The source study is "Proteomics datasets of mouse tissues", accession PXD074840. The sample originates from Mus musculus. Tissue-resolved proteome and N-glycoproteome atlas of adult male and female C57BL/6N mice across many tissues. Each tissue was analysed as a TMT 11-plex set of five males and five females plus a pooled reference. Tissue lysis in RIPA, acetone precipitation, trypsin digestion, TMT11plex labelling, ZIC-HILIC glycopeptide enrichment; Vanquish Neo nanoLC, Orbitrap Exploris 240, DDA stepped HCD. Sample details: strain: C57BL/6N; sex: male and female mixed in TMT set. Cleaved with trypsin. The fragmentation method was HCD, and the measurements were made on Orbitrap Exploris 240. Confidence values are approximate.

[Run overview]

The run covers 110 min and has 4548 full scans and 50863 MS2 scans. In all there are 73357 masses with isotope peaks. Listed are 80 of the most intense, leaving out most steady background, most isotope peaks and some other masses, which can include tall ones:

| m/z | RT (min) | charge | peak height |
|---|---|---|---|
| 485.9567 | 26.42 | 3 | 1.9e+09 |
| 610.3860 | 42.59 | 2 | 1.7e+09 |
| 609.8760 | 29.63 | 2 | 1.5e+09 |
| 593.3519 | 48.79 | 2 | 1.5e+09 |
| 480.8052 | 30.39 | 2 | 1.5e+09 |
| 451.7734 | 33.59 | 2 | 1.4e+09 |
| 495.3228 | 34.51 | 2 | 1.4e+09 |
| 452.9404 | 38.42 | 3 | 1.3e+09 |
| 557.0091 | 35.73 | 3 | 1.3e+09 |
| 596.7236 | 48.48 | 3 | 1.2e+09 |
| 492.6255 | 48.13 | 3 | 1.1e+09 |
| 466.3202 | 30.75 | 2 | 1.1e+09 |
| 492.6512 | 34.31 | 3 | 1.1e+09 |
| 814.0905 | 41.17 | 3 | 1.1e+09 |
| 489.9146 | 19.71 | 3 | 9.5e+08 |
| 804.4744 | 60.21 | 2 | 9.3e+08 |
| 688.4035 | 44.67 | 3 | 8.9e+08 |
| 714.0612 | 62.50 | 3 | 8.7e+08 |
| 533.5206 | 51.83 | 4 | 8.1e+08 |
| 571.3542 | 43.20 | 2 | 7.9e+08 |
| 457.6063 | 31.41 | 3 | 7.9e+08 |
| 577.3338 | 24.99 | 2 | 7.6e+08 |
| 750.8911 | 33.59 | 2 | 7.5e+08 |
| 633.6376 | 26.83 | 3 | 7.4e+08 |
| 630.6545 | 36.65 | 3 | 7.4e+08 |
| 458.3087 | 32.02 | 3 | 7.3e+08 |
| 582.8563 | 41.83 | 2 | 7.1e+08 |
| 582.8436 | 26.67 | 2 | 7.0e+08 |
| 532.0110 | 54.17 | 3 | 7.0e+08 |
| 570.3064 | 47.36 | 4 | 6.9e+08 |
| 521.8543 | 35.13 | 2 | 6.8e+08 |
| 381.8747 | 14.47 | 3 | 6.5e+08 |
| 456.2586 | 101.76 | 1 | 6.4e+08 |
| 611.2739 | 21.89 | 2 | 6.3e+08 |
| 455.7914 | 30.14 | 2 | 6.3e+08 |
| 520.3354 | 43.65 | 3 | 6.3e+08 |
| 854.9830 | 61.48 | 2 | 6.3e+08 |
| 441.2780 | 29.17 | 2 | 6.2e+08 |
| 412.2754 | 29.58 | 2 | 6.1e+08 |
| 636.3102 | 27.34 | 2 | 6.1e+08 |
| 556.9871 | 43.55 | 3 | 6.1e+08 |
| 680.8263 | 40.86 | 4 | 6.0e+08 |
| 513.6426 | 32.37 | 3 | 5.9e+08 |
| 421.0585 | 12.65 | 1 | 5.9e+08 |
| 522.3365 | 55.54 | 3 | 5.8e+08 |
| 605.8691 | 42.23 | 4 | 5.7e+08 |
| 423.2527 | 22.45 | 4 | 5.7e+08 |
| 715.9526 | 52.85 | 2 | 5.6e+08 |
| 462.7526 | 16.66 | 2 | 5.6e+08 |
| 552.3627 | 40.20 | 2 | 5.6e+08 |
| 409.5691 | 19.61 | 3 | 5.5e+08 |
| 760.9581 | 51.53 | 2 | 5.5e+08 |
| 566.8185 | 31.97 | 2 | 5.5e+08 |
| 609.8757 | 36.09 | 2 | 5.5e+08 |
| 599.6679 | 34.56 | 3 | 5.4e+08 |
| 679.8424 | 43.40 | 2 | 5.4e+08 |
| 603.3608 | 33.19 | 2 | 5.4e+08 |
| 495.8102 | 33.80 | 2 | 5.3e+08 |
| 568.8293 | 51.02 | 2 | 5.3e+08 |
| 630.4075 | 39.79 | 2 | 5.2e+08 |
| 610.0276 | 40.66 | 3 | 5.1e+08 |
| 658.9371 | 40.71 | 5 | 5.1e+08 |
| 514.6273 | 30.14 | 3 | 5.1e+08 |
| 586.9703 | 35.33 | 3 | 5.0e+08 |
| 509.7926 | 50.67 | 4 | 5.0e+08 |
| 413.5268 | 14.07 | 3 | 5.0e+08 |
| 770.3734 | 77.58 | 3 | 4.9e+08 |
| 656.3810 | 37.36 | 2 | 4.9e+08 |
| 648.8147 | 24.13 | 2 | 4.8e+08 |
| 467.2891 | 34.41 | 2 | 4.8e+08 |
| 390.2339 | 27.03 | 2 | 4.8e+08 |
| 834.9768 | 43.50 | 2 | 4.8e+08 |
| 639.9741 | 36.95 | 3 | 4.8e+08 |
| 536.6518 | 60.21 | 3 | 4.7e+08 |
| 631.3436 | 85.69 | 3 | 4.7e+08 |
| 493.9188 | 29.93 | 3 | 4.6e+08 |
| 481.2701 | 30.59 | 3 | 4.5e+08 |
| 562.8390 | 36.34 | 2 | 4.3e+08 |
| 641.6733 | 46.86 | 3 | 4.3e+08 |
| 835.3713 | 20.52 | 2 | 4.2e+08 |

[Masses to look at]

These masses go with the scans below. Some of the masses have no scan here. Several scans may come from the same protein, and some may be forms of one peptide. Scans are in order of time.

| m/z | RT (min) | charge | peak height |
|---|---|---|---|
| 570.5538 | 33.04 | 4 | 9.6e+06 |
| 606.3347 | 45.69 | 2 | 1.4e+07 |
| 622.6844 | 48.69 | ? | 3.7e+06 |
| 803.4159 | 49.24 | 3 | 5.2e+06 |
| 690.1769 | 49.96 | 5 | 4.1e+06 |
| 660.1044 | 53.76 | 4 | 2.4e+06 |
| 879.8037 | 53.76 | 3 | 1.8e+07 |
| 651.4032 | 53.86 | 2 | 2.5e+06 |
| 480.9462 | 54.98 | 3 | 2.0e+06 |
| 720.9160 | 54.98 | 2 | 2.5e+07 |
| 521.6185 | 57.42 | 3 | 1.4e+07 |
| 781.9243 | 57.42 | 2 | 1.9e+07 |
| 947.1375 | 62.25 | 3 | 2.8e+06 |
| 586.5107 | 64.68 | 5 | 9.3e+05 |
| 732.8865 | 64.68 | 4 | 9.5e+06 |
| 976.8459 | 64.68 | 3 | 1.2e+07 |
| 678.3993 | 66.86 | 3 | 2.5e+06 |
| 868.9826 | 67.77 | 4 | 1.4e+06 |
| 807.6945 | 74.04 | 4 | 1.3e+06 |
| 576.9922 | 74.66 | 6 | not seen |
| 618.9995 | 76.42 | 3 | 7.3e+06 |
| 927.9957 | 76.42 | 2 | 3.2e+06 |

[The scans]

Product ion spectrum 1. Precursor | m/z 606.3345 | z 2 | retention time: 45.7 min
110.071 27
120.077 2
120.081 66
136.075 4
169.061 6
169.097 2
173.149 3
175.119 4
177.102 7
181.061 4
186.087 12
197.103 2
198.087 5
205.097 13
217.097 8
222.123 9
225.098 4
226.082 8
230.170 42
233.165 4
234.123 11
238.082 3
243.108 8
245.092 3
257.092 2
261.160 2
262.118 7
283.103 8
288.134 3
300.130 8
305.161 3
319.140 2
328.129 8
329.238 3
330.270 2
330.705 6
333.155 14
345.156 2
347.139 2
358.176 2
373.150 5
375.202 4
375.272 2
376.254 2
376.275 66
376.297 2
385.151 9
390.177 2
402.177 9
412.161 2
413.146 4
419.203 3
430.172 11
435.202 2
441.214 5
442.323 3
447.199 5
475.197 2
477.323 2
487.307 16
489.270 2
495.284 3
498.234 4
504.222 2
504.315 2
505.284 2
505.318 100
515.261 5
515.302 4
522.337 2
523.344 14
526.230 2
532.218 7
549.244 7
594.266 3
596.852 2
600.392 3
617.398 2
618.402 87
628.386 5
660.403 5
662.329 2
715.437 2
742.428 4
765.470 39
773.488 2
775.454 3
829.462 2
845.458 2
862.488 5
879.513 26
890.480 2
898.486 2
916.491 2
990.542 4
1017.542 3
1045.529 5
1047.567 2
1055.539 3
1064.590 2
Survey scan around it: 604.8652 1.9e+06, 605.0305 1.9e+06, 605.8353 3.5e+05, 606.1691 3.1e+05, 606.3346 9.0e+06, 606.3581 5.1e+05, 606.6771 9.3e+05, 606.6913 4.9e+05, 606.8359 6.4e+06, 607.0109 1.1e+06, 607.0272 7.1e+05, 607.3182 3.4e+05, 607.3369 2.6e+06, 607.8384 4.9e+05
Putative peptide: FGQNFLEK[TMT6plex]
Reliability: almost certain
Peaks accounted for: F immonium at 120.081, a2 at 177.102, GQ internal at 186.087, b2 at 205.097, tag ion at 230.170, FL-CO internal at 233.165, NF-CO internal at 234.123, QN internal at 243.108, FL internal at 261.160, NF internal at 262.118, GQN internal at 300.130, a3 at 305.161, b3 at 333.155, NFL internal at 375.202, y1 at 376.275, QNF internal at 390.177, a4 at 419.203, b4-NH3 at 430.172, b4 at 447.199, y2-H2O at 487.307, y6-H2O++ at 495.284, y2 at 505.318, b5 at 594.266, y3-H2O at 600.392, y3 at 618.402, y4 at 765.470, y5-NH3 at 862.488, y5 at 879.513, y6-NH3 at 990.542, y7-NH3 at 1047.567, y7 at 1064.590

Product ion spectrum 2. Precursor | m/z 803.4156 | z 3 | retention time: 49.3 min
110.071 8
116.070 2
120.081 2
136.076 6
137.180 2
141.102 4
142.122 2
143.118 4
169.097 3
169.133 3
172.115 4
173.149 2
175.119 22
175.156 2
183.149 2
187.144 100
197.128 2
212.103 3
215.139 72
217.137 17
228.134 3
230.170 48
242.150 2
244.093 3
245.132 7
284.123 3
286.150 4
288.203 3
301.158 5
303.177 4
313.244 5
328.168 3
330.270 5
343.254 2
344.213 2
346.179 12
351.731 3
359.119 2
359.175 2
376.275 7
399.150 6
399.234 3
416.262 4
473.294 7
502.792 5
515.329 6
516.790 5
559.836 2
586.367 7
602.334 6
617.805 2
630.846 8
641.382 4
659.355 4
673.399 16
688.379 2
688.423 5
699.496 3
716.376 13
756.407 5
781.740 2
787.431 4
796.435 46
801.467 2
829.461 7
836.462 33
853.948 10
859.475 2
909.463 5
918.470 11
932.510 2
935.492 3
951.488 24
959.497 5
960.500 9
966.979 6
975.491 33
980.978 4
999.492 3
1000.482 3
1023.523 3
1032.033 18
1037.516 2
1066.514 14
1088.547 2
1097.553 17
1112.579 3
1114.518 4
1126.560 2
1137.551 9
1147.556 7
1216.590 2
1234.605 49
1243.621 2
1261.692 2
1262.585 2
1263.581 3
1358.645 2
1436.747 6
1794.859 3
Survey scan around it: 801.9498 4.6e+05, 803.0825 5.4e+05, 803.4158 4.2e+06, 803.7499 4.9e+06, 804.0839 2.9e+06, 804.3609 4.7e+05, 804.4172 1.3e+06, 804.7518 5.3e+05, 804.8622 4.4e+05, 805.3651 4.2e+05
Putative peptide: TLMLNEDK[TMT6plex]PADDYSAVLQR
Reliability: almost certain
Peaks accounted for: Y immonium at 136.076, PA-CO internal at 141.102, PA internal at 169.097, y1 at 175.119, a2 at 187.144, b2-H2O at 197.128, b2 at 215.139, LM-CO internal at 217.137, LN internal at 228.134, tag ion at 230.170, LQ internal at 242.150, NE internal at 244.093, LM internal at 245.132, PAD internal at 284.123, y2-NH3 at 286.150, y2 at 303.177, b3-H2O at 328.168, b3 at 346.179, NED internal at 359.119, MLN internal at 359.175, PADD internal at 399.150, y3-NH3 at 399.234, y3 at 416.262, DK[TMT6plex] internal at 473.294, y4 at 515.329, y5 at 586.367, EDK[TMT6plex] internal at 602.334, y11++ at 617.805, DK[TMT6plex]PA internal at 641.382, y6 at 673.399, NEDK[TMT6plex] internal at 716.376, y12-H2O++ at 787.431, y12++ at 796.435, y7 at 836.462, y13++ at 853.948, y14-H2O++ at 909.463, y14++ at 918.470, y8 at 951.488, y15-NH3++ at 966.979, y15++ at 975.491, y16-NH3++ at 1023.523, y16++ at 1032.033, y9 at 1066.514, y17-H2O++ at 1088.547, y17++ at 1097.553, y10 at 1137.551, y11-H2O at 1216.590, y11 at 1234.605

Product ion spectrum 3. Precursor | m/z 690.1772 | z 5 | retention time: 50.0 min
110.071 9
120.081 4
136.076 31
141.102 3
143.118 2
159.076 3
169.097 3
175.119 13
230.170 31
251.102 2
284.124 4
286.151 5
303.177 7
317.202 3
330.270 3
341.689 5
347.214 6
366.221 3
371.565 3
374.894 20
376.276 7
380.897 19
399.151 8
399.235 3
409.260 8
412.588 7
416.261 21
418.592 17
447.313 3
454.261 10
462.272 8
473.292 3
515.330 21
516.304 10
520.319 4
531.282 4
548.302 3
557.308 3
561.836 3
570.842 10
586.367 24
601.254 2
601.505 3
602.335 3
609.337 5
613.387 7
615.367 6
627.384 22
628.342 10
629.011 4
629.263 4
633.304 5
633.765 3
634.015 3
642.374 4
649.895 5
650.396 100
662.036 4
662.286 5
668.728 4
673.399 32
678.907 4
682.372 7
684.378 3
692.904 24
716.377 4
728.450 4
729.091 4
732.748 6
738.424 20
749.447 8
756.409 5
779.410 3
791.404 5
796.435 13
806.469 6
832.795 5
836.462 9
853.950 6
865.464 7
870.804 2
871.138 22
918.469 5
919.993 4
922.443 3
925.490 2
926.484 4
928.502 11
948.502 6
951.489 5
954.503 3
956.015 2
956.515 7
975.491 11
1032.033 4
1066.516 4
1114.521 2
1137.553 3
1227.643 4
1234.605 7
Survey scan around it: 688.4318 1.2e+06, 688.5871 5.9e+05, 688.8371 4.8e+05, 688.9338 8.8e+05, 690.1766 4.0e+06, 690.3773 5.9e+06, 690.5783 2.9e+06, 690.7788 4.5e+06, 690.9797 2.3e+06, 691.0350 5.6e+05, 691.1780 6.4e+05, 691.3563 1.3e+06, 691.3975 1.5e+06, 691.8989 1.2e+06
Against scan 2, the neutral mass is about 1038.62 Da heavier. Shared peaks include that scan's y9, y10, y11, y12++, y13++, y14++, y15++ and y16++.
Putative peptide: [TMT6plex]-SHIDK[TMT6plex]TLMLNEDK[TMT6plex]PADDYSAVLQR
Reliability: almost certain
Peaks accounted for: H immonium at 110.071, Y immonium at 136.076, PA-CO internal at 141.102, SA internal at 159.076, PA internal at 169.097, y1 at 175.119, tag ion at 230.170, YS internal at 251.102, PAD internal at 284.124, y2-NH3 at 286.151, y2 at 303.177, b1 at 317.202, b4++ at 341.689, b5+++ at 347.214, b6+++ at 380.897, PADD internal at 399.151, y3-NH3 at 399.235, y3 at 416.261, b7+++ at 418.592, b2 at 454.261, b8+++ at 462.272, DK[TMT6plex] internal at 473.292, y4 at 515.330, b5++ at 520.319, b6-H2O++ at 561.836, b6++ at 570.842, y5 at 586.367, EDK[TMT6plex] internal at 602.335, b7++ at 627.384, y6 at 673.399, b4 at 682.372, b8++ at 692.904, NEDK[TMT6plex] internal at 716.377, b13+++ at 738.424, b9++ at 749.447, y12++ at 796.435, b10++ at 806.469, b16+++ at 832.795, y7 at 836.462, y13++ at 853.950, b17+++ at 871.138, y14++ at 918.469, b12-NH3++ at 919.993, b18+++ at 925.490, b12++ at 928.502, y8 at 951.489, b19+++ at 954.503, y15++ at 975.491, y16++ at 1032.033, y9 at 1066.516, y10 at 1137.553, y11 at 1234.605

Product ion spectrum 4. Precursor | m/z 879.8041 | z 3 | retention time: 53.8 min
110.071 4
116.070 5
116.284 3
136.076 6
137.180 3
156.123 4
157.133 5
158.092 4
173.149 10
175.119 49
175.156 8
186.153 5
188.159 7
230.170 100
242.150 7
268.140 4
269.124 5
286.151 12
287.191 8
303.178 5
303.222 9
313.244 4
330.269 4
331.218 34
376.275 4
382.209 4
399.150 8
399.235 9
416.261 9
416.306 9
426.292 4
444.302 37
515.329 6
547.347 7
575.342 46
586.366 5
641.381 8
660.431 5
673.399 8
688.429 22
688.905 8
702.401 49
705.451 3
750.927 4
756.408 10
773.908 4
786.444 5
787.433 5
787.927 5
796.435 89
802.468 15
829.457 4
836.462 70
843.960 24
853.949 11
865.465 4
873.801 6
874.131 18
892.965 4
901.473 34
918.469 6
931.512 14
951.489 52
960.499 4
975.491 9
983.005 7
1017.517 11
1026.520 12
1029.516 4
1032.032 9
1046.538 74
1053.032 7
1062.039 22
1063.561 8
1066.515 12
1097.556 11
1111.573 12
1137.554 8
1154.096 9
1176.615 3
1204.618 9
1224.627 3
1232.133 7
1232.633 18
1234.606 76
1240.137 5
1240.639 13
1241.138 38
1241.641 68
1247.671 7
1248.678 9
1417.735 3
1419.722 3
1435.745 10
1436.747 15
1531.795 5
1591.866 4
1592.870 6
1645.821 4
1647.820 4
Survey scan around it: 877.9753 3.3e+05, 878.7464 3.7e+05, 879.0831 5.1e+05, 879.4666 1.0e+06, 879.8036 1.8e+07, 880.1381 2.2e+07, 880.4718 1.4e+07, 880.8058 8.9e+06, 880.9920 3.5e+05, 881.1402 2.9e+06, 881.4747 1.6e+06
Relative to scan 2, the neutral mass is about 229.17 Da heavier. The peaks in common include that scan's y10, y11, y12++, y13++, y14++, y15++, y16++ and y17++. Moved by the same mass: scan 2's b2 to 444.302, b3 to 575.342.
Putative peptide: [TMT6plex]-TLMLNEDK[TMT6plex]PADDYSAVLQR
Reliability: almost certain
Peaks accounted for: Y immonium at 136.076, y1-NH3 at 158.092, y1 at 175.119, tag ion at 230.170, LQ internal at 242.150, y2-NH3 at 286.151, y2 at 303.178, a1 at 303.222, b1 at 331.218, PADD internal at 399.150, y3-NH3 at 399.235, y3 at 416.261, a2 at 416.306, b2-H2O at 426.292, b2 at 444.302, y4 at 515.329, a3 at 547.347, b3 at 575.342, y5 at 586.366, DK[TMT6plex]PA internal at 641.381, a4 at 660.431, y6 at 673.399, b4 at 688.429, b8++ at 702.401, b9++ at 750.927, b10++ at 786.444, y12-H2O++ at 787.433, y12-NH3++ at 787.927, y12++ at 796.435, b5 at 802.468, y7 at 836.462, b11++ at 843.960, y13++ at 853.949, p-H2O+++ at 873.801, p-NH3+++ at 874.131, b12-NH3++ at 892.965, b12++ at 901.473, y14++ at 918.469, b6 at 931.512, y8 at 951.489, y15++ at 975.491, b13++ at 983.005, b14-H2O++ at 1017.517, b14++ at 1026.520, b7-NH3 at 1029.516, y16++ at 1032.032, b7 at 1046.538, b15-H2O++ at 1053.032, b15++ at 1062.039, y9 at 1066.515, y17++ at 1097.556, b16++ at 1111.573, y10 at 1137.554, y18++ at 1154.096, y11 at 1234.606, y12 at 1591.866, y12 13C at 1592.870

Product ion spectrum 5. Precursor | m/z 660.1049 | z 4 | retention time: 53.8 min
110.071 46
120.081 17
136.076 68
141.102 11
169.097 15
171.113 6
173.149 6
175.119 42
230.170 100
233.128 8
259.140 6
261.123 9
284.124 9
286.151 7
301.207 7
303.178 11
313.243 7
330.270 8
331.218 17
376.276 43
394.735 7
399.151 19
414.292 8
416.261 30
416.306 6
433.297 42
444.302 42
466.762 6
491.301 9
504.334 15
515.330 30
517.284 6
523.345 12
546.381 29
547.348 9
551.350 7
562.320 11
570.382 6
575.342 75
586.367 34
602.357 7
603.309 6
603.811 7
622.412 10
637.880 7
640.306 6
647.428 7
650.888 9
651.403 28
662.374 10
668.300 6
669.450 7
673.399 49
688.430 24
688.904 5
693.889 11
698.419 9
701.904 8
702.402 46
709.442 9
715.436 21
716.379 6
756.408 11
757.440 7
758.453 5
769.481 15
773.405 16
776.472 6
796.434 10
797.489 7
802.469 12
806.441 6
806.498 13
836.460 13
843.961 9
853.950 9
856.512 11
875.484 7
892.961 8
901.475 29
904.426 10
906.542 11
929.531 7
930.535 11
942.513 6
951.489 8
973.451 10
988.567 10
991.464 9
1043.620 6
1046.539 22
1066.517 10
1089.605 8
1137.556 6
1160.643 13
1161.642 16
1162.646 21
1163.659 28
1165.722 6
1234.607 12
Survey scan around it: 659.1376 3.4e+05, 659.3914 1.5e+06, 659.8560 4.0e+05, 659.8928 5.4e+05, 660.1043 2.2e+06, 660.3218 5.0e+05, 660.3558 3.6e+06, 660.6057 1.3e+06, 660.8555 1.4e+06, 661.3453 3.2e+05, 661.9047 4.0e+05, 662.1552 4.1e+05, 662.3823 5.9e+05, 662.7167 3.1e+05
Same neutral mass as scan 4, at another charge and at about the same time. Shared peaks include that scan's y6, y7, y8, y9, y10, y11, y12++ and y13++.
Putative peptide: [TMT6plex]-TLMLNEDK[TMT6plex]PADDYSAVLQR
Reliability: almost certain
Peaks accounted for: Y immonium at 136.076, PA-CO internal at 141.102, PA internal at 169.097, AV internal at 171.113, y1 at 175.119, tag ion at 230.170, PAD internal at 284.124, y2-NH3 at 286.151, y2 at 303.178, b1 at 331.218, PADD internal at 399.151, y3 at 416.261, a2 at 416.306, b2 at 444.302, y4 at 515.330, a3 at 547.348, b3 at 575.342, y5 at 586.367, y6 at 673.399, b4 at 688.430, b8-NH3++ at 693.889, b8++ at 702.402, NEDK[TMT6plex] internal at 716.379, y12++ at 796.434, b5 at 802.469, y7 at 836.460, b11++ at 843.961, y13++ at 853.950, b12-NH3++ at 892.961, b12++ at 901.475, y8 at 951.489, b7 at 1046.539, y9 at 1066.517, y10 at 1137.556, y11 at 1234.607

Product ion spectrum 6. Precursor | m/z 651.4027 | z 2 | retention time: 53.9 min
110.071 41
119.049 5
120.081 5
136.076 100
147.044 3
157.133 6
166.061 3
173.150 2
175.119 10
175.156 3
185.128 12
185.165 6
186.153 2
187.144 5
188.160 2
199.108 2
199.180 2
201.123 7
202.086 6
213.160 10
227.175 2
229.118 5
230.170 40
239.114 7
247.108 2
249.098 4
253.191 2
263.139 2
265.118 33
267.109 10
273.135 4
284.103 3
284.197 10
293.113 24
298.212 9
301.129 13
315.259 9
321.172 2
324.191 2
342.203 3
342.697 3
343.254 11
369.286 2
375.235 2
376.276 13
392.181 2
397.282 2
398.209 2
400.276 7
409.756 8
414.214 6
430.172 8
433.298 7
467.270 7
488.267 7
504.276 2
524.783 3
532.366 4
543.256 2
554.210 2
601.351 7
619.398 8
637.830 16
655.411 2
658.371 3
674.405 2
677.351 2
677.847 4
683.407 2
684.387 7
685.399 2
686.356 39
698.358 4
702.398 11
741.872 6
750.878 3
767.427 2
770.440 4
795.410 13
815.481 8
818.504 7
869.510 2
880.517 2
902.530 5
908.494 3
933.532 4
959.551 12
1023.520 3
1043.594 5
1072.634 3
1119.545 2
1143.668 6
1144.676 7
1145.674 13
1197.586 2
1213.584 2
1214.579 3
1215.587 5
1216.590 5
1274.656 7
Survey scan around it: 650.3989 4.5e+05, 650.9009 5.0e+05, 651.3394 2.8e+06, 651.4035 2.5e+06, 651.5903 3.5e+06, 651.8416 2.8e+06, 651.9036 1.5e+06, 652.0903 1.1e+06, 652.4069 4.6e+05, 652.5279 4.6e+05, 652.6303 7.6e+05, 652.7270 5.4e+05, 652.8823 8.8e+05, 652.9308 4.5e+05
Putative peptide: [TMT6plex]-LGPWSVGK[TMT6plex]
Reliability: more likely than not
Peaks accounted for: tag ion at 230.170, a1 at 315.259, b1 at 343.254, y1 at 376.276, b2 at 400.276, y2 at 433.298, y3 at 532.366, y4 at 619.398, a4 at 655.411, b4 at 683.407, b5 at 770.440, b6 at 869.510, y6 at 902.530, y7 at 959.551

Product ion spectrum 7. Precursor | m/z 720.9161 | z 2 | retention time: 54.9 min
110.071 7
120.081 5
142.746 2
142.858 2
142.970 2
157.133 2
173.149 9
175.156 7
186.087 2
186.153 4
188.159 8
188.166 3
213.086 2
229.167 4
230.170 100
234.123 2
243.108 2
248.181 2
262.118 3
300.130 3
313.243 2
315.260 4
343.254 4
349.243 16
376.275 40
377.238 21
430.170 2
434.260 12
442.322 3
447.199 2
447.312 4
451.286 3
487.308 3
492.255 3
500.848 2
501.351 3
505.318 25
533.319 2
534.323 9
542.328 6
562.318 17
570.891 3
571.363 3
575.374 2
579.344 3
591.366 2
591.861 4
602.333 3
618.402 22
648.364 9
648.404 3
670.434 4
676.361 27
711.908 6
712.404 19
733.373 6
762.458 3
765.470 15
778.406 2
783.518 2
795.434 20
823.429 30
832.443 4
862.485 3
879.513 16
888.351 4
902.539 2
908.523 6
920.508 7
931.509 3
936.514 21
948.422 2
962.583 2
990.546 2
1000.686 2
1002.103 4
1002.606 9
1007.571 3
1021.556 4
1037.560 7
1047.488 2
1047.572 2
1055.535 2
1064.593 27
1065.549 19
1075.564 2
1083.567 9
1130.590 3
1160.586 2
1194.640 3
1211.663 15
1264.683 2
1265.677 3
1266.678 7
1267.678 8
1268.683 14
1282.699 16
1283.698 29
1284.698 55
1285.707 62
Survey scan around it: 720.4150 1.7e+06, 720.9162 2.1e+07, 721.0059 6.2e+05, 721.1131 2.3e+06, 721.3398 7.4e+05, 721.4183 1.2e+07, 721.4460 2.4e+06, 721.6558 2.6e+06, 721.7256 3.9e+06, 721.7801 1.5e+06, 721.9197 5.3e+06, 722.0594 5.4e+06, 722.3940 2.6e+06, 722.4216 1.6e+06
Compared with scan 1, this peptide measures about 229.16 Da heavier. Shared peaks include scan 1's y1, y2, y3, y4, y5 and y7. Moved by the same mass: scan 1's b2 to 434.260, b3 to 562.318, b4 to 676.361, b5 to 823.429.
Putative peptide: [TMT6plex]-FGQNFLEK[TMT6plex]
Reliability: almost certain
Peaks accounted for: F immonium at 120.081, tag ion at 230.170, GQN internal at 300.130, a1 at 349.243, y1 at 376.275, b1 at 377.238, b2 at 434.260, GQNF internal at 447.199, y2-H2O at 487.308, y2 at 505.318, a3 at 534.323, b3 at 562.318, y3 at 618.402, a4 at 648.364, b4 at 676.361, p-H2O++ at 711.908, p-NH3++ at 712.404, y4 at 765.470, a5 at 795.434, b5 at 823.429, y5-NH3 at 862.485, y5 at 879.513, a6 at 908.523, b6 at 936.514, y6-NH3 at 990.546, y6 at 1007.571, a7 at 1037.560, y7-NH3 at 1047.572, y7 at 1064.593, b7 at 1065.549
Probably co-isolated: [TMT6plex]-GESVMVVPTLSEEEAK[TMT6plex], 3+, precursor 721.73. Ions: y2 at 447.312, b4 at 602.333, b5 at 733.373, b6 at 832.443, b7 at 931.509

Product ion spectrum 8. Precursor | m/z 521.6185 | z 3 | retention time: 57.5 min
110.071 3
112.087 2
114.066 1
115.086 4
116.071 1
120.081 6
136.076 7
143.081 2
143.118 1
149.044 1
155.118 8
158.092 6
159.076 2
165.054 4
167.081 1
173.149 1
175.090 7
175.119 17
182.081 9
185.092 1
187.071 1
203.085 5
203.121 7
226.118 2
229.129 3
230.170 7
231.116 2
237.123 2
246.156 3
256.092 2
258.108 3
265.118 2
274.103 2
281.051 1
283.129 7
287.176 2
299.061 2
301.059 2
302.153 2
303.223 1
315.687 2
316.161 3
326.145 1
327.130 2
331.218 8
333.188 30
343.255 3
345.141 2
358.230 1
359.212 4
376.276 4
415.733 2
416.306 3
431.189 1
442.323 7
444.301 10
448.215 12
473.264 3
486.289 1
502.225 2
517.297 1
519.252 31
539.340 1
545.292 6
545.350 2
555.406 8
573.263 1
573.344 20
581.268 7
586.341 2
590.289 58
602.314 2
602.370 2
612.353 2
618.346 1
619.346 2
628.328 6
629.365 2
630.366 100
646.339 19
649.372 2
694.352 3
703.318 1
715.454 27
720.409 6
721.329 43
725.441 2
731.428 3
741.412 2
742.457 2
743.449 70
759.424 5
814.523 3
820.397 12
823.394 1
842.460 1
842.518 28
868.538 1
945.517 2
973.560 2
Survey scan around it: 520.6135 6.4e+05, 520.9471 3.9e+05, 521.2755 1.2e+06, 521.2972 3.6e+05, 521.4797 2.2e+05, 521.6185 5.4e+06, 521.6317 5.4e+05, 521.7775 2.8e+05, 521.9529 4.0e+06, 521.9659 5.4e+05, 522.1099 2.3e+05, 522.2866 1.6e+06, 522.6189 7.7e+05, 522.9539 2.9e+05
Putative peptide: [TMT6plex]-TIEGIVMAADSAR
Reliability: almost certain
Peaks accounted for: R-NH3 immonium at 112.087, AA-CO internal at 115.086, AA internal at 143.081, y1-NH3 at 158.092, SA internal at 159.076, MA-CO internal at 175.090, y1 at 175.119, EG internal at 187.071, MA internal at 203.085, VM-CO internal at 203.121, y2-NH3 at 229.129, tag ion at 230.170, VM internal at 231.116, y2 at 246.156, ADS-H2O internal at 256.092, AAD internal at 258.108, ADS internal at 274.103, VMA internal at 302.153, a1 at 303.223, y3-NH3 at 316.161, b1 at 331.218, y3 at 333.188, AADS internal at 345.141, a2 at 416.306, y4-NH3 at 431.189, b2 at 444.301, y4 at 448.215, y5-NH3 at 502.225, y5 at 519.252, a3 at 545.350, y6-NH3 at 573.263, b3 at 573.344, y6 at 590.289, a4 at 602.370, b4-H2O at 612.353, b4 at 630.366, y7-H2O at 703.318, a5 at 715.454, y7 at 721.329, b5-H2O at 725.441, b5 at 743.449, a6 at 814.523, y8 at 820.397, b6 at 842.518, b7 at 973.560

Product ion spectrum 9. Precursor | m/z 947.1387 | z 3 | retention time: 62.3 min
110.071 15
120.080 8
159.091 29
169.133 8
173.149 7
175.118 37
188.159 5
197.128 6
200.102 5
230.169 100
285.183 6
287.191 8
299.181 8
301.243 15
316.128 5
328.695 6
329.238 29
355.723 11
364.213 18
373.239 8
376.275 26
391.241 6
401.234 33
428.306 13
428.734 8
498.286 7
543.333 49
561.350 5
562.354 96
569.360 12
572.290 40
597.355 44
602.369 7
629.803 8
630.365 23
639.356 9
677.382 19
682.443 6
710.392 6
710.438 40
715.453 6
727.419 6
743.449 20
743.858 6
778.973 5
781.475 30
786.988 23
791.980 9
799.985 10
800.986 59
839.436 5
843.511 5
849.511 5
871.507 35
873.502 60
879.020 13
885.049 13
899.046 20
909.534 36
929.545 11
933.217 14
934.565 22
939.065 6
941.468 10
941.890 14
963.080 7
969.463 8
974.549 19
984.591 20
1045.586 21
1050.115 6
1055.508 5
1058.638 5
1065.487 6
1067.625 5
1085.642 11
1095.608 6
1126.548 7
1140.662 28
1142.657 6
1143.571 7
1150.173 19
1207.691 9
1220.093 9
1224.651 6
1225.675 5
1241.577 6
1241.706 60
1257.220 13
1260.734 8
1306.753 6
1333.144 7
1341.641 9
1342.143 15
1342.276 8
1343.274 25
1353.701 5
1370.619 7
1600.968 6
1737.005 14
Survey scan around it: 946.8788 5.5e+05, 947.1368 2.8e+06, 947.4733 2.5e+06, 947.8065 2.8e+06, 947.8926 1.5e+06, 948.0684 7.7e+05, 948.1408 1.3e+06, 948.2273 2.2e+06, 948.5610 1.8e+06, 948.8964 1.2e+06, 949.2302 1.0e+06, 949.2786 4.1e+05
Putative peptide: [TMT6plex]-GNPVIAQWEEVEDASEEAPLRDR
Reliability: almost certain
Peaks accounted for: W immonium at 159.091, y1 at 175.118, tag ion at 230.169, b1 at 287.191, y5++ at 328.695, y6++ at 364.213, a2 at 373.239, b2 at 401.234, y7++ at 428.734, b3 at 498.286, a4 at 569.360, y10++ at 572.290, b4 at 597.355, y11++ at 629.803, y5-NH3 at 639.356, a5 at 682.443, y6-NH3 at 710.392, b5 at 710.438, y6 at 727.419, y13++ at 743.858, b6 at 781.475, y7-NH3 at 839.436, b7 at 909.534, p-NH3+++ at 941.468, y9-NH3 at 1055.508, y18++ at 1065.487, b8 at 1095.608, y10-NH3 at 1126.548, y10 at 1143.571, y21++ at 1220.093, b9 at 1224.651, y11-NH3 at 1241.577, b22++ at 1333.144, b10 at 1353.701, y12-NH3 at 1370.619
Probably co-isolated: [TMT6plex]-VVDSLQLTGTK[TMT6plex]PVATPVDWK[TMT6plex], 3+, precursor 947.89. Ions: y1 at 376.275, b2 at 428.306, b3 at 543.333, y2 at 562.354, b4 at 630.365, y3 at 677.382, b5 at 743.449, b6 at 871.507, y5 at 873.502, y6 at 974.549, b7 at 984.591, y7 at 1045.586, b8 at 1085.642, b9 at 1142.657, y9 at 1241.706, b11 at 1600.968

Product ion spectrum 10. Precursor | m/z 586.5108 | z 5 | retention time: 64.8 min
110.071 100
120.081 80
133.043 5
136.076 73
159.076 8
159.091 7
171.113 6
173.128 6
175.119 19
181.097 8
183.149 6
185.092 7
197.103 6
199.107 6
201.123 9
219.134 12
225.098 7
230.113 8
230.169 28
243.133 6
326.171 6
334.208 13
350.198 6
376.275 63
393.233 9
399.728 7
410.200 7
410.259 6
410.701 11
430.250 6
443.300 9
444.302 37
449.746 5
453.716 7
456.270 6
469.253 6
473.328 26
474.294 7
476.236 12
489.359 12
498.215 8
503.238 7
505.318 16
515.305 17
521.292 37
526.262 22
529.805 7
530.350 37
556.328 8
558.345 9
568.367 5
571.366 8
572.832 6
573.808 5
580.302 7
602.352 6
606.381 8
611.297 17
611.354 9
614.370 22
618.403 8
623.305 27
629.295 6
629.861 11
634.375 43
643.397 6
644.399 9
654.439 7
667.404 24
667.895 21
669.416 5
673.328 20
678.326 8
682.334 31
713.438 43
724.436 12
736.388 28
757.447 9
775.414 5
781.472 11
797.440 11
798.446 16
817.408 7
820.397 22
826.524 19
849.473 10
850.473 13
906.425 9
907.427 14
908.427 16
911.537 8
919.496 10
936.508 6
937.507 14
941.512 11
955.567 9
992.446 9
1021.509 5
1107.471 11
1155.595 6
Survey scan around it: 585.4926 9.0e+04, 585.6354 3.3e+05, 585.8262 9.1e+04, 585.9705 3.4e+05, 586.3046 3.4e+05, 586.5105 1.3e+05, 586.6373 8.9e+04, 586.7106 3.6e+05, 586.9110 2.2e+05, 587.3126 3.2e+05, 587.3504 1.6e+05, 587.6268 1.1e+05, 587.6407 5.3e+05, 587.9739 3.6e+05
Putative peptide: [TMT6plex]-YQLYTGAEPTTSEFTVLMHGPK[TMT6plex]
Reliability: almost certain
Peaks accounted for: H immonium at 110.071, F immonium at 120.081, Y immonium at 136.076, TG internal at 159.076, PT-CO internal at 171.113, TV-CO internal at 173.128, PT-H2O internal at 181.097, PT internal at 199.107, TV internal at 201.123, TGA internal at 230.113, tag ion at 230.169, y4++ at 334.208, y1 at 376.275, b1 at 393.233, y5++ at 399.728, y6++ at 456.270, y2 at 473.328, b2 at 521.292, y3 at 530.350, y8++ at 556.328, a3 at 606.381, y9++ at 629.861, b3 at 634.375, y4 at 667.404, b4 at 797.440, y5 at 798.446, y6 at 911.537, b8 at 1155.595

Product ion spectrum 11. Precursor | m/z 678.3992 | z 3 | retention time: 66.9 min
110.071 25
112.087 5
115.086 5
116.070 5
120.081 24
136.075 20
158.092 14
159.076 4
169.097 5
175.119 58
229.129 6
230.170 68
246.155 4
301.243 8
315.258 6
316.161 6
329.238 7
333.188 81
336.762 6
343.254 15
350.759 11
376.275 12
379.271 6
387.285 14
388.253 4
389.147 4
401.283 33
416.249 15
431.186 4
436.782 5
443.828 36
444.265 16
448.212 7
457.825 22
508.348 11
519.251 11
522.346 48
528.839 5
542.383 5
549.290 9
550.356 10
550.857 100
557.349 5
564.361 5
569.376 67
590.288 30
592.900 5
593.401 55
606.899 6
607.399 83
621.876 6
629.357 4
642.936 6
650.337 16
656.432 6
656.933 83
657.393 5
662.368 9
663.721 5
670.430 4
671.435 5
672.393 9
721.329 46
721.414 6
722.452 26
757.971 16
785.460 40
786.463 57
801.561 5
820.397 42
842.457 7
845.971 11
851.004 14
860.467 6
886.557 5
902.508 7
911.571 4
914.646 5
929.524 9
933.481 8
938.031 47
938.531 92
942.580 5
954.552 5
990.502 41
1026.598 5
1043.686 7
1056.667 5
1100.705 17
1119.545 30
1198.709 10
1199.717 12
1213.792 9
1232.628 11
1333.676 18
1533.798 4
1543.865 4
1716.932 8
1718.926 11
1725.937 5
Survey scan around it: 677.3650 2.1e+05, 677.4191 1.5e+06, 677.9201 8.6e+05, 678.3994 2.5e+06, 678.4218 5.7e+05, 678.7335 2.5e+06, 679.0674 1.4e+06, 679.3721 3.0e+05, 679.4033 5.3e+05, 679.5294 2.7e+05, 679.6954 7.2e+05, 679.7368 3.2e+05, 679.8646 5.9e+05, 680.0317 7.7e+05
Relative to scan 8, this peptide measures about 470.34 Da heavier. The peaks in common include that scan's y1, y2, y3, y4, y5, y6, y7 and y8. Shifted by that mass: that scan's b1 to 801.561 (b3 here), b2 to 914.646 (b4 here), b3 to 1043.686 (b5 here), b4 to 1100.705 (b6 here), b5 to 1213.792 (b7 here).
Putative peptide: [TMT6plex]-LK[TMT6plex]TIEGIVMAADSAR
Reliability: almost certain
Peaks accounted for: R-NH3 immonium at 112.087, y1-NH3 at 158.092, SA internal at 159.076, y1 at 175.119, y2-NH3 at 229.129, tag ion at 230.170, y2 at 246.155, a1 at 315.258, y3-NH3 at 316.161, y3 at 333.188, b1 at 343.254, b2++ at 350.759, MAAD internal at 389.147, b3++ at 401.283, y4-NH3 at 431.186, y4 at 448.212, b4++ at 457.825, y5 at 519.251, b5++ at 522.346, b6++ at 550.857, y6 at 590.288, b7++ at 607.399, b8++ at 656.933, p-H2O+++ at 672.393, y7 at 721.329, b9++ at 722.452, b10++ at 757.971, b3 at 801.561, y8 at 820.397, y14++ at 845.971, b12++ at 851.004, b4 at 914.646, y9 at 933.481, y10 at 990.502, b5 at 1043.686, b6 at 1100.705, y11 at 1119.545, b7 at 1213.792, y12 at 1232.628, y13 at 1333.676
Probably co-isolated: [TMT6plex]-VDILDPALLR, 2+, precursor 677.42. Ions: b2 at 444.265, b3 at 557.349, y5 at 569.376, b4 at 670.430, b5 at 785.460

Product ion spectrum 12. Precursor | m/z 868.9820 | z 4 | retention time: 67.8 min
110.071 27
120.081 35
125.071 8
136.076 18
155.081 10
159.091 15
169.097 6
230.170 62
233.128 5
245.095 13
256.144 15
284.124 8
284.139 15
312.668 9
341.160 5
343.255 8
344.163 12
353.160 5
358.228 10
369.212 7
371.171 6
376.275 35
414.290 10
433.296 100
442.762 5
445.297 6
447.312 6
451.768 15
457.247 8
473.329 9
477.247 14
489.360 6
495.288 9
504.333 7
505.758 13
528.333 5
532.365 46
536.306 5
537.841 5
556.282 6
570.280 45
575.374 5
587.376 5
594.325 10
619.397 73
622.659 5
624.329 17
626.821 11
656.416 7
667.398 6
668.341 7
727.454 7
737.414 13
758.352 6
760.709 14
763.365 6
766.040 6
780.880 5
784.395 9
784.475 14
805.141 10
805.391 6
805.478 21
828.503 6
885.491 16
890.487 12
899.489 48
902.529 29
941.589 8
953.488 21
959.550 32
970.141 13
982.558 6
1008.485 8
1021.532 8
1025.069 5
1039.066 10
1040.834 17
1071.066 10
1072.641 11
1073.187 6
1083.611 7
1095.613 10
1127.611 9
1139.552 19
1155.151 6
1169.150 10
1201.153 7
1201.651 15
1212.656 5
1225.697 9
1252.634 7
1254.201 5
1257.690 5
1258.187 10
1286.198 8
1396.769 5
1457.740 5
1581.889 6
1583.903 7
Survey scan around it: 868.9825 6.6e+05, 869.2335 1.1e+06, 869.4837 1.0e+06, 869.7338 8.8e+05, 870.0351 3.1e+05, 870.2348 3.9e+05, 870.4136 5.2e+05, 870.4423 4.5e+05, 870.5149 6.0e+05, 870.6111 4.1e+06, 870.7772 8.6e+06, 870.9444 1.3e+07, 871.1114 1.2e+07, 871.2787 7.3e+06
Putative peptide: [TMT6plex]-QHEITDGEITSK[TMT6plex]PM[Oxidation]VLFLGPWSVGK[TMT6plex]
Reliability: almost certain
Peaks accounted for: H immonium at 110.071, F immonium at 120.081, GP internal at 155.081, W immonium at 159.091, tag ion at 230.170, PM[Oxidation] internal at 245.095, PW-CO internal at 256.144, PW internal at 284.139, b3++ at 312.668, GPW internal at 341.160, PM[Oxidation]V internal at 344.163, PWS-H2O internal at 353.160, b1 at 358.228, b4++ at 369.212, PWS internal at 371.171, y1 at 376.275, y2 at 433.296, y6-H2O++ at 442.762, SK[TMT6plex] internal at 445.297, y6++ at 451.768, PM[Oxidation]VL internal at 457.247, b6++ at 477.247, b2 at 495.288, b7++ at 505.758, y3 at 532.365, b8++ at 570.280, y4 at 619.397, b3 at 624.329, b9++ at 626.821, b10-H2O++ at 668.341, b4 at 737.414, y5 at 805.478, b12-H2O++ at 890.487, b12++ at 899.489, y6 at 902.529, b6 at 953.488, y7 at 959.550, b14++ at 1021.532, b15++ at 1071.066, y8 at 1072.641, b16++ at 1127.611, b8 at 1139.552, b17++ at 1201.153, b17++ 13C at 1201.651, b9 at 1252.634, b18++ at 1257.690, b18++ 13C at 1258.187, b19++ at 1286.198

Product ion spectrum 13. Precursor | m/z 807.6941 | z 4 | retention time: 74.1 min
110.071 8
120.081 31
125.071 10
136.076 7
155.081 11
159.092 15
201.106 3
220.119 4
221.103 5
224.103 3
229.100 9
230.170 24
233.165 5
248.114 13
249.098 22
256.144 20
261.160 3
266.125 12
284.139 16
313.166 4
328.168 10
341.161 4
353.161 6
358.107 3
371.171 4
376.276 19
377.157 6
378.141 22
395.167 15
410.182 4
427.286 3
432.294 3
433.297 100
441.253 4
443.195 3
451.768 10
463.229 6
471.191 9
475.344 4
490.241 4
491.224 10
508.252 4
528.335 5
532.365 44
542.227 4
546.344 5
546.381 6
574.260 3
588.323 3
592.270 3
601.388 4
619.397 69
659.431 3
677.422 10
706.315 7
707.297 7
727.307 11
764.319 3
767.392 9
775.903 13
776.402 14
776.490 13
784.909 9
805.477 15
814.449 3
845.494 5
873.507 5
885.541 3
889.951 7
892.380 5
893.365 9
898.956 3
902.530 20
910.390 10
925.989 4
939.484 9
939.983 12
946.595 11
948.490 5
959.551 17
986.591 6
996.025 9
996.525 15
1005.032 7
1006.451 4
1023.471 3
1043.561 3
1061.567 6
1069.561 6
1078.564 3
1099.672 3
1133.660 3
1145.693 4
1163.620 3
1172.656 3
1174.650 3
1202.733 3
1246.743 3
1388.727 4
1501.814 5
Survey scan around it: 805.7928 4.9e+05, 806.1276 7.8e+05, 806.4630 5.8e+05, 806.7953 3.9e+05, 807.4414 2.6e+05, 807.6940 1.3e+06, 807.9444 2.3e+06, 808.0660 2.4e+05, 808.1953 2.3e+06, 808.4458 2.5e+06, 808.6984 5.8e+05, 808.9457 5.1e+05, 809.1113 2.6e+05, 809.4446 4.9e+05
Against scan 12, the neutral mass is about 245.15 Da lighter. Recurring here: that scan's y1, y2, y3, y4, y5, y6, y6++ and y7. Shifted by that mass, divided by the ion's charge: scan 12's b14++ to 898.956, b15++ to 948.490, b16++ to 1005.032, b17++ to 1078.564, b19++ to 1163.620.
Putative peptide: QHEITDGEITSK[TMT6plex]PMVLFLGPWSVGK[TMT6plex]
Reliability: almost certain
Peaks accounted for: H immonium at 110.071, F immonium at 120.081, GP internal at 155.081, W immonium at 159.092, PM-CO internal at 201.106, PM internal at 229.100, tag ion at 230.170, LF-CO internal at 233.165, b2-H2O at 248.114, b2-NH3 at 249.098, PW-CO internal at 256.144, LF internal at 261.160, b2 at 266.125, PW internal at 284.139, PMV internal at 328.168, GPW internal at 341.161, PWS-H2O internal at 353.161, PWS internal at 371.171, y1 at 376.276, b3-H2O at 377.157, b3-NH3 at 378.141, b3 at 395.167, y2 at 433.297, PMVL internal at 441.253, y6++ at 451.768, b4-H2O at 490.241, b4-NH3 at 491.224, b4 at 508.252, TSK[TMT6plex]-H2O internal at 528.335, y3 at 532.365, TSK[TMT6plex] internal at 546.344, PMVLF internal at 588.323, b5-NH3 at 592.270, y4-H2O at 601.388, y4 at 619.397, ITSK[TMT6plex] internal at 659.431, b6-H2O at 706.315, b6-NH3 at 707.297, b7-NH3 at 764.319, b12-H2O++ at 775.903, b12-NH3++ at 776.402, b12++ at 784.909, y5 at 805.477, b14-H2O++ at 889.951, b8-H2O at 892.380, b8-NH3 at 893.365, b14++ at 898.956, y6 at 902.530, b8 at 910.390, b15-H2O++ at 939.484, b15-NH3++ at 939.983, b15++ at 948.490, y7 at 959.551, b16-H2O++ at 996.025, b16-NH3++ at 996.525, b16++ at 1005.032, b9-NH3 at 1006.451, b9 at 1023.471, b17-H2O++ at 1069.561, b17++ at 1078.564, b19++ at 1163.620

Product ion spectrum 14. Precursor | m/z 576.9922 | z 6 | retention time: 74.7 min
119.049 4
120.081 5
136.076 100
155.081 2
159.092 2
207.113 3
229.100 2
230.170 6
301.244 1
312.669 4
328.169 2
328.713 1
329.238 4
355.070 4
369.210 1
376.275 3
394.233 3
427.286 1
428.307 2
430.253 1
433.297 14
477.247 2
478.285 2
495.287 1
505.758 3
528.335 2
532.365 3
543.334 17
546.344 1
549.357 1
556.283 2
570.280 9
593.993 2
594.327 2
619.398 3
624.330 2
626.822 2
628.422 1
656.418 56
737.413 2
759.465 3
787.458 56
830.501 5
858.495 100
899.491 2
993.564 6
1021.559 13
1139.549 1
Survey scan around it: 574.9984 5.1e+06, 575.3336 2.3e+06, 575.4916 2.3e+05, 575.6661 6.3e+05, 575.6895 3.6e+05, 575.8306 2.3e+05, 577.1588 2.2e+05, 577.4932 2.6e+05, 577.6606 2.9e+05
Against scan 13, this peptide measures about 229.16 Da heavier. The peaks in common include that scan's y1, y2, y3 and y4. Shifted by that mass, divided by the ion's charge: scan 13's b2 to 495.287, b3 to 624.330, b4 to 737.413, b8 to 1139.549, b12++ to 899.491.
Putative peptide: [TMT6plex]-QHEITDGEITSK[TMT6plex]PMVLFLGPWSVGK[TMT6plex]
Reliability: almost certain
Peaks accounted for: F immonium at 120.081, W immonium at 159.092, tag ion at 230.170, b3++ at 312.669, PMV internal at 328.169, b4++ at 369.210, y1 at 376.275, y5-H2O++ at 394.233, y2 at 433.297, b6++ at 477.247, b2 at 495.287, b7++ at 505.758, TSK[TMT6plex]-H2O internal at 528.335, y3 at 532.365, TSK[TMT6plex] internal at 546.344, b8++ at 570.280, y4 at 619.398, b3 at 624.330, b9++ at 626.822, b4 at 737.413, y5-H2O at 787.458, b12++ at 899.491, b8 at 1139.549

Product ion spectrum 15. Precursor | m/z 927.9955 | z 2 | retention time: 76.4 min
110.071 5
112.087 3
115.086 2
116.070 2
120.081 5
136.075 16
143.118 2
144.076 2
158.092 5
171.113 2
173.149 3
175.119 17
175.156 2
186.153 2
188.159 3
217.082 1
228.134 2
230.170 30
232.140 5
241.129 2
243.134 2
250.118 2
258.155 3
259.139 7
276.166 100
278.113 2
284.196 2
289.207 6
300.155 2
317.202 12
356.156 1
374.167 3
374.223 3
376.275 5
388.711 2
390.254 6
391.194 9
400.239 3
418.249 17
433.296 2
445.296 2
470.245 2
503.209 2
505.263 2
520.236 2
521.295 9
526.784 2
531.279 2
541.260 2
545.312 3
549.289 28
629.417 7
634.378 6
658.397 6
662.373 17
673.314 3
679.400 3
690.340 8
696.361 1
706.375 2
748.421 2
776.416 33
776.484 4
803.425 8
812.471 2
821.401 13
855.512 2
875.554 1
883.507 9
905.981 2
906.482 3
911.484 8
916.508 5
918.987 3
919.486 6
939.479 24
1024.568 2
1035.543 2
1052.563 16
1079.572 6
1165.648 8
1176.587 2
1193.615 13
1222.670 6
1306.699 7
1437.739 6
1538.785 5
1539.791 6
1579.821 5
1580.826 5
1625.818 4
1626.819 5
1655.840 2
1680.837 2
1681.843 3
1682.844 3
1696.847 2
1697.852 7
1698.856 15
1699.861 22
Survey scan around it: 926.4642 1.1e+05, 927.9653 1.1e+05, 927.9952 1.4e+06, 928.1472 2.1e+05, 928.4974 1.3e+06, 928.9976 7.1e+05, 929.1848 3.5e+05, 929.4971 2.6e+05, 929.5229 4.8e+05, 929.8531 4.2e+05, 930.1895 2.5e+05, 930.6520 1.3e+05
Putative peptide: [TMT6plex]-STMINYLLGLEDTR
Reliability: almost certain
Peaks accounted for: R-NH3 immonium at 112.087, Y immonium at 136.075, LG-CO internal at 143.118, y1-NH3 at 158.092, LG internal at 171.113, y1 at 175.119, DT internal at 217.082, IN internal at 228.134, tag ion at 230.170, LE internal at 243.134, NY-CO internal at 250.118, y2-H2O at 258.155, y2-NH3 at 259.139, y2 at 276.166, NY internal at 278.113, LLG internal at 284.196, a1 at 289.207, GLE internal at 300.155, b1 at 317.202, y3-NH3 at 374.167, a2 at 390.254, y3 at 391.194, b2-H2O at 400.239, b2 at 418.249, y4-NH3 at 503.209, y4 at 520.236, a3 at 521.295, b3-H2O at 531.279, b3 at 549.289, a4 at 634.378, b4 at 662.373, y6-NH3 at 673.314, y6 at 690.340, a5 at 748.421, b5 at 776.416, y7 at 803.425, a6 at 911.484, y8 at 916.508, p-H2O++ at 918.987, p-NH3++ at 919.486, b6 at 939.479, a7 at 1024.568, b7-NH3 at 1035.543, b7 at 1052.563, y9 at 1079.572, b8 at 1165.648, y10-NH3 at 1176.587, y10 at 1193.615, b9 at 1222.670, y11 at 1306.699, y12 at 1437.739, y13 at 1538.785, y13 13C at 1539.791, b12 at 1579.821, b12 13C at 1580.826

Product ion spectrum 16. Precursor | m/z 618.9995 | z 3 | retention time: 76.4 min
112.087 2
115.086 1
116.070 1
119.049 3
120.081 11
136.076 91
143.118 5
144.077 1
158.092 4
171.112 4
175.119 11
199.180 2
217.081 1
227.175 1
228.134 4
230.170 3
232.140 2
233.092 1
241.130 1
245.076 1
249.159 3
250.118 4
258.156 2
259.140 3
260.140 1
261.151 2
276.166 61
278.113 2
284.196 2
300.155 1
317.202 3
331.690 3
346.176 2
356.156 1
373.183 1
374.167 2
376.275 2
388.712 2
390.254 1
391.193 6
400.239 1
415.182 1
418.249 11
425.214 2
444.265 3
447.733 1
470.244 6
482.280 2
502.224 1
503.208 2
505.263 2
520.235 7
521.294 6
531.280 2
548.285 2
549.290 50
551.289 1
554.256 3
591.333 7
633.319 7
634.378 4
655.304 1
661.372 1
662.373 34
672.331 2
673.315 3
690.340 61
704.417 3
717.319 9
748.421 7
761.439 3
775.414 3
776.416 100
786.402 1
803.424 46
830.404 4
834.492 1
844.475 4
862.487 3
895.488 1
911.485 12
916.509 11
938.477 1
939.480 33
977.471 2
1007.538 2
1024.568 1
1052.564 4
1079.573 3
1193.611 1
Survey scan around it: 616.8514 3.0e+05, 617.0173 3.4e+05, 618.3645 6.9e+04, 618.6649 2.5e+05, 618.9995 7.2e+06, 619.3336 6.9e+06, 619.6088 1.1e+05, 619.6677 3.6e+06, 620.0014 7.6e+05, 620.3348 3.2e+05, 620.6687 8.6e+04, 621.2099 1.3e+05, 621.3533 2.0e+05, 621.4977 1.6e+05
Same neutral mass as scan 15, in a different charge state and at about the same time. Shared peaks include scan 15's y2, y3, y4, y6, y7, y8, y9 and y10.
Putative peptide: [TMT6plex]-STMINYLLGLEDTR
Reliability: almost certain
Peaks accounted for: R-NH3 immonium at 112.087, Y immonium at 136.076, LG-CO internal at 143.118, y1-NH3 at 158.092, LG internal at 171.112, y1 at 175.119, LL-CO internal at 199.180, DT internal at 217.081, LL internal at 227.175, IN internal at 228.134, tag ion at 230.170, ED internal at 245.076, NY-CO internal at 250.118, y2-H2O at 258.156, y2-NH3 at 259.140, y2 at 276.166, NY internal at 278.113, LLG internal at 284.196, GLE internal at 300.155, b1 at 317.202, TMI internal at 346.176, y3-H2O at 373.183, y3-NH3 at 374.167, a2 at 390.254, y3 at 391.193, b2-H2O at 400.239, GLED internal at 415.182, b2 at 418.249, y4-H2O at 502.224, y4-NH3 at 503.208, y4 at 520.235, a3 at 521.294, b3-H2O at 531.280, b3 at 549.290, y5 at 633.319, a4 at 634.378, b4 at 662.373, y6-H2O at 672.331, y6-NH3 at 673.315, y6 at 690.340, a5 at 748.421, b5 at 776.416, y7-NH3 at 786.402, y7 at 803.424, a6 at 911.485, y8 at 916.509, b6 at 939.480, a7 at 1024.568, b7 at 1052.564, y9 at 1079.573, y10 at 1193.611

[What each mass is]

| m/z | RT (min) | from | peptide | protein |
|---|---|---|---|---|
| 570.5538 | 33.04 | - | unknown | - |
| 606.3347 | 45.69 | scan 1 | FGQNFLEK[TMT6plex] | Srl |
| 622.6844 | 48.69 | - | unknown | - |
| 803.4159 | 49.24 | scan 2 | TLMLNEDK[TMT6plex]PADDYSAVLQR | Srl |
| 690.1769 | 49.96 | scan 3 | [TMT6plex]-SHIDK[TMT6plex]TLMLNEDK[TMT6plex]PADDYSAVLQR | Srl |
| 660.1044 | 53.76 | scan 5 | [TMT6plex]-TLMLNEDK[TMT6plex]PADDYSAVLQR | Srl |
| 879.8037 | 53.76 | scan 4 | [TMT6plex]-TLMLNEDK[TMT6plex]PADDYSAVLQR | Srl |
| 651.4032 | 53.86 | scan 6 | [TMT6plex]-LGPWSVGK[TMT6plex] (uncertain) | Srl, if the peptide is right |
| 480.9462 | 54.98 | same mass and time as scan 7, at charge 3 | [TMT6plex]-FGQNFLEK[TMT6plex] | Srl |
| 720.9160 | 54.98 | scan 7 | [TMT6plex]-FGQNFLEK[TMT6plex] | Srl |
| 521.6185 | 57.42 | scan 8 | [TMT6plex]-TIEGIVMAADSAR | Srl |
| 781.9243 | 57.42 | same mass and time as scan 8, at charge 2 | [TMT6plex]-TIEGIVMAADSAR | Srl |
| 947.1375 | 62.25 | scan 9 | [TMT6plex]-GNPVIAQWEEVEDASEEAPLRDR | a variant or close relative of Srl |
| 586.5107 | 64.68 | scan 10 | [TMT6plex]-YQLYTGAEPTTSEFTVLMHGPK[TMT6plex] | Srl |
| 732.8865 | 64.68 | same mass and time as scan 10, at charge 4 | [TMT6plex]-YQLYTGAEPTTSEFTVLMHGPK[TMT6plex] | Srl |
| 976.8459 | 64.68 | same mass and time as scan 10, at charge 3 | [TMT6plex]-YQLYTGAEPTTSEFTVLMHGPK[TMT6plex] | Srl |
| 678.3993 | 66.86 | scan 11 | [TMT6plex]-LK[TMT6plex]TIEGIVMAADSAR | Srl |
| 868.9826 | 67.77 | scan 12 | [TMT6plex]-QHEITDGEITSK[TMT6plex]PM[Oxidation]VLFLGPWSVGK[TMT6plex] | Srl |
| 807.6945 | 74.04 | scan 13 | QHEITDGEITSK[TMT6plex]PMVLFLGPWSVGK[TMT6plex] | Srl |
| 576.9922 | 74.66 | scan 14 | [TMT6plex]-QHEITDGEITSK[TMT6plex]PMVLFLGPWSVGK[TMT6plex] | Srl |
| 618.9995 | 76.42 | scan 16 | [TMT6plex]-STMINYLLGLEDTR | Srl |
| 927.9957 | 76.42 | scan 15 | [TMT6plex]-STMINYLLGLEDTR | Srl |

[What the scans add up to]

- Scans 1, 2, 3, 4, 5, 7, 8, 9, 10, 11, 12, 13, 14, 15 and 16: 9 peptides of Sarcalumenin (Srl, Q7TQ48) or of its close relatives. Scan 6 may belong here too.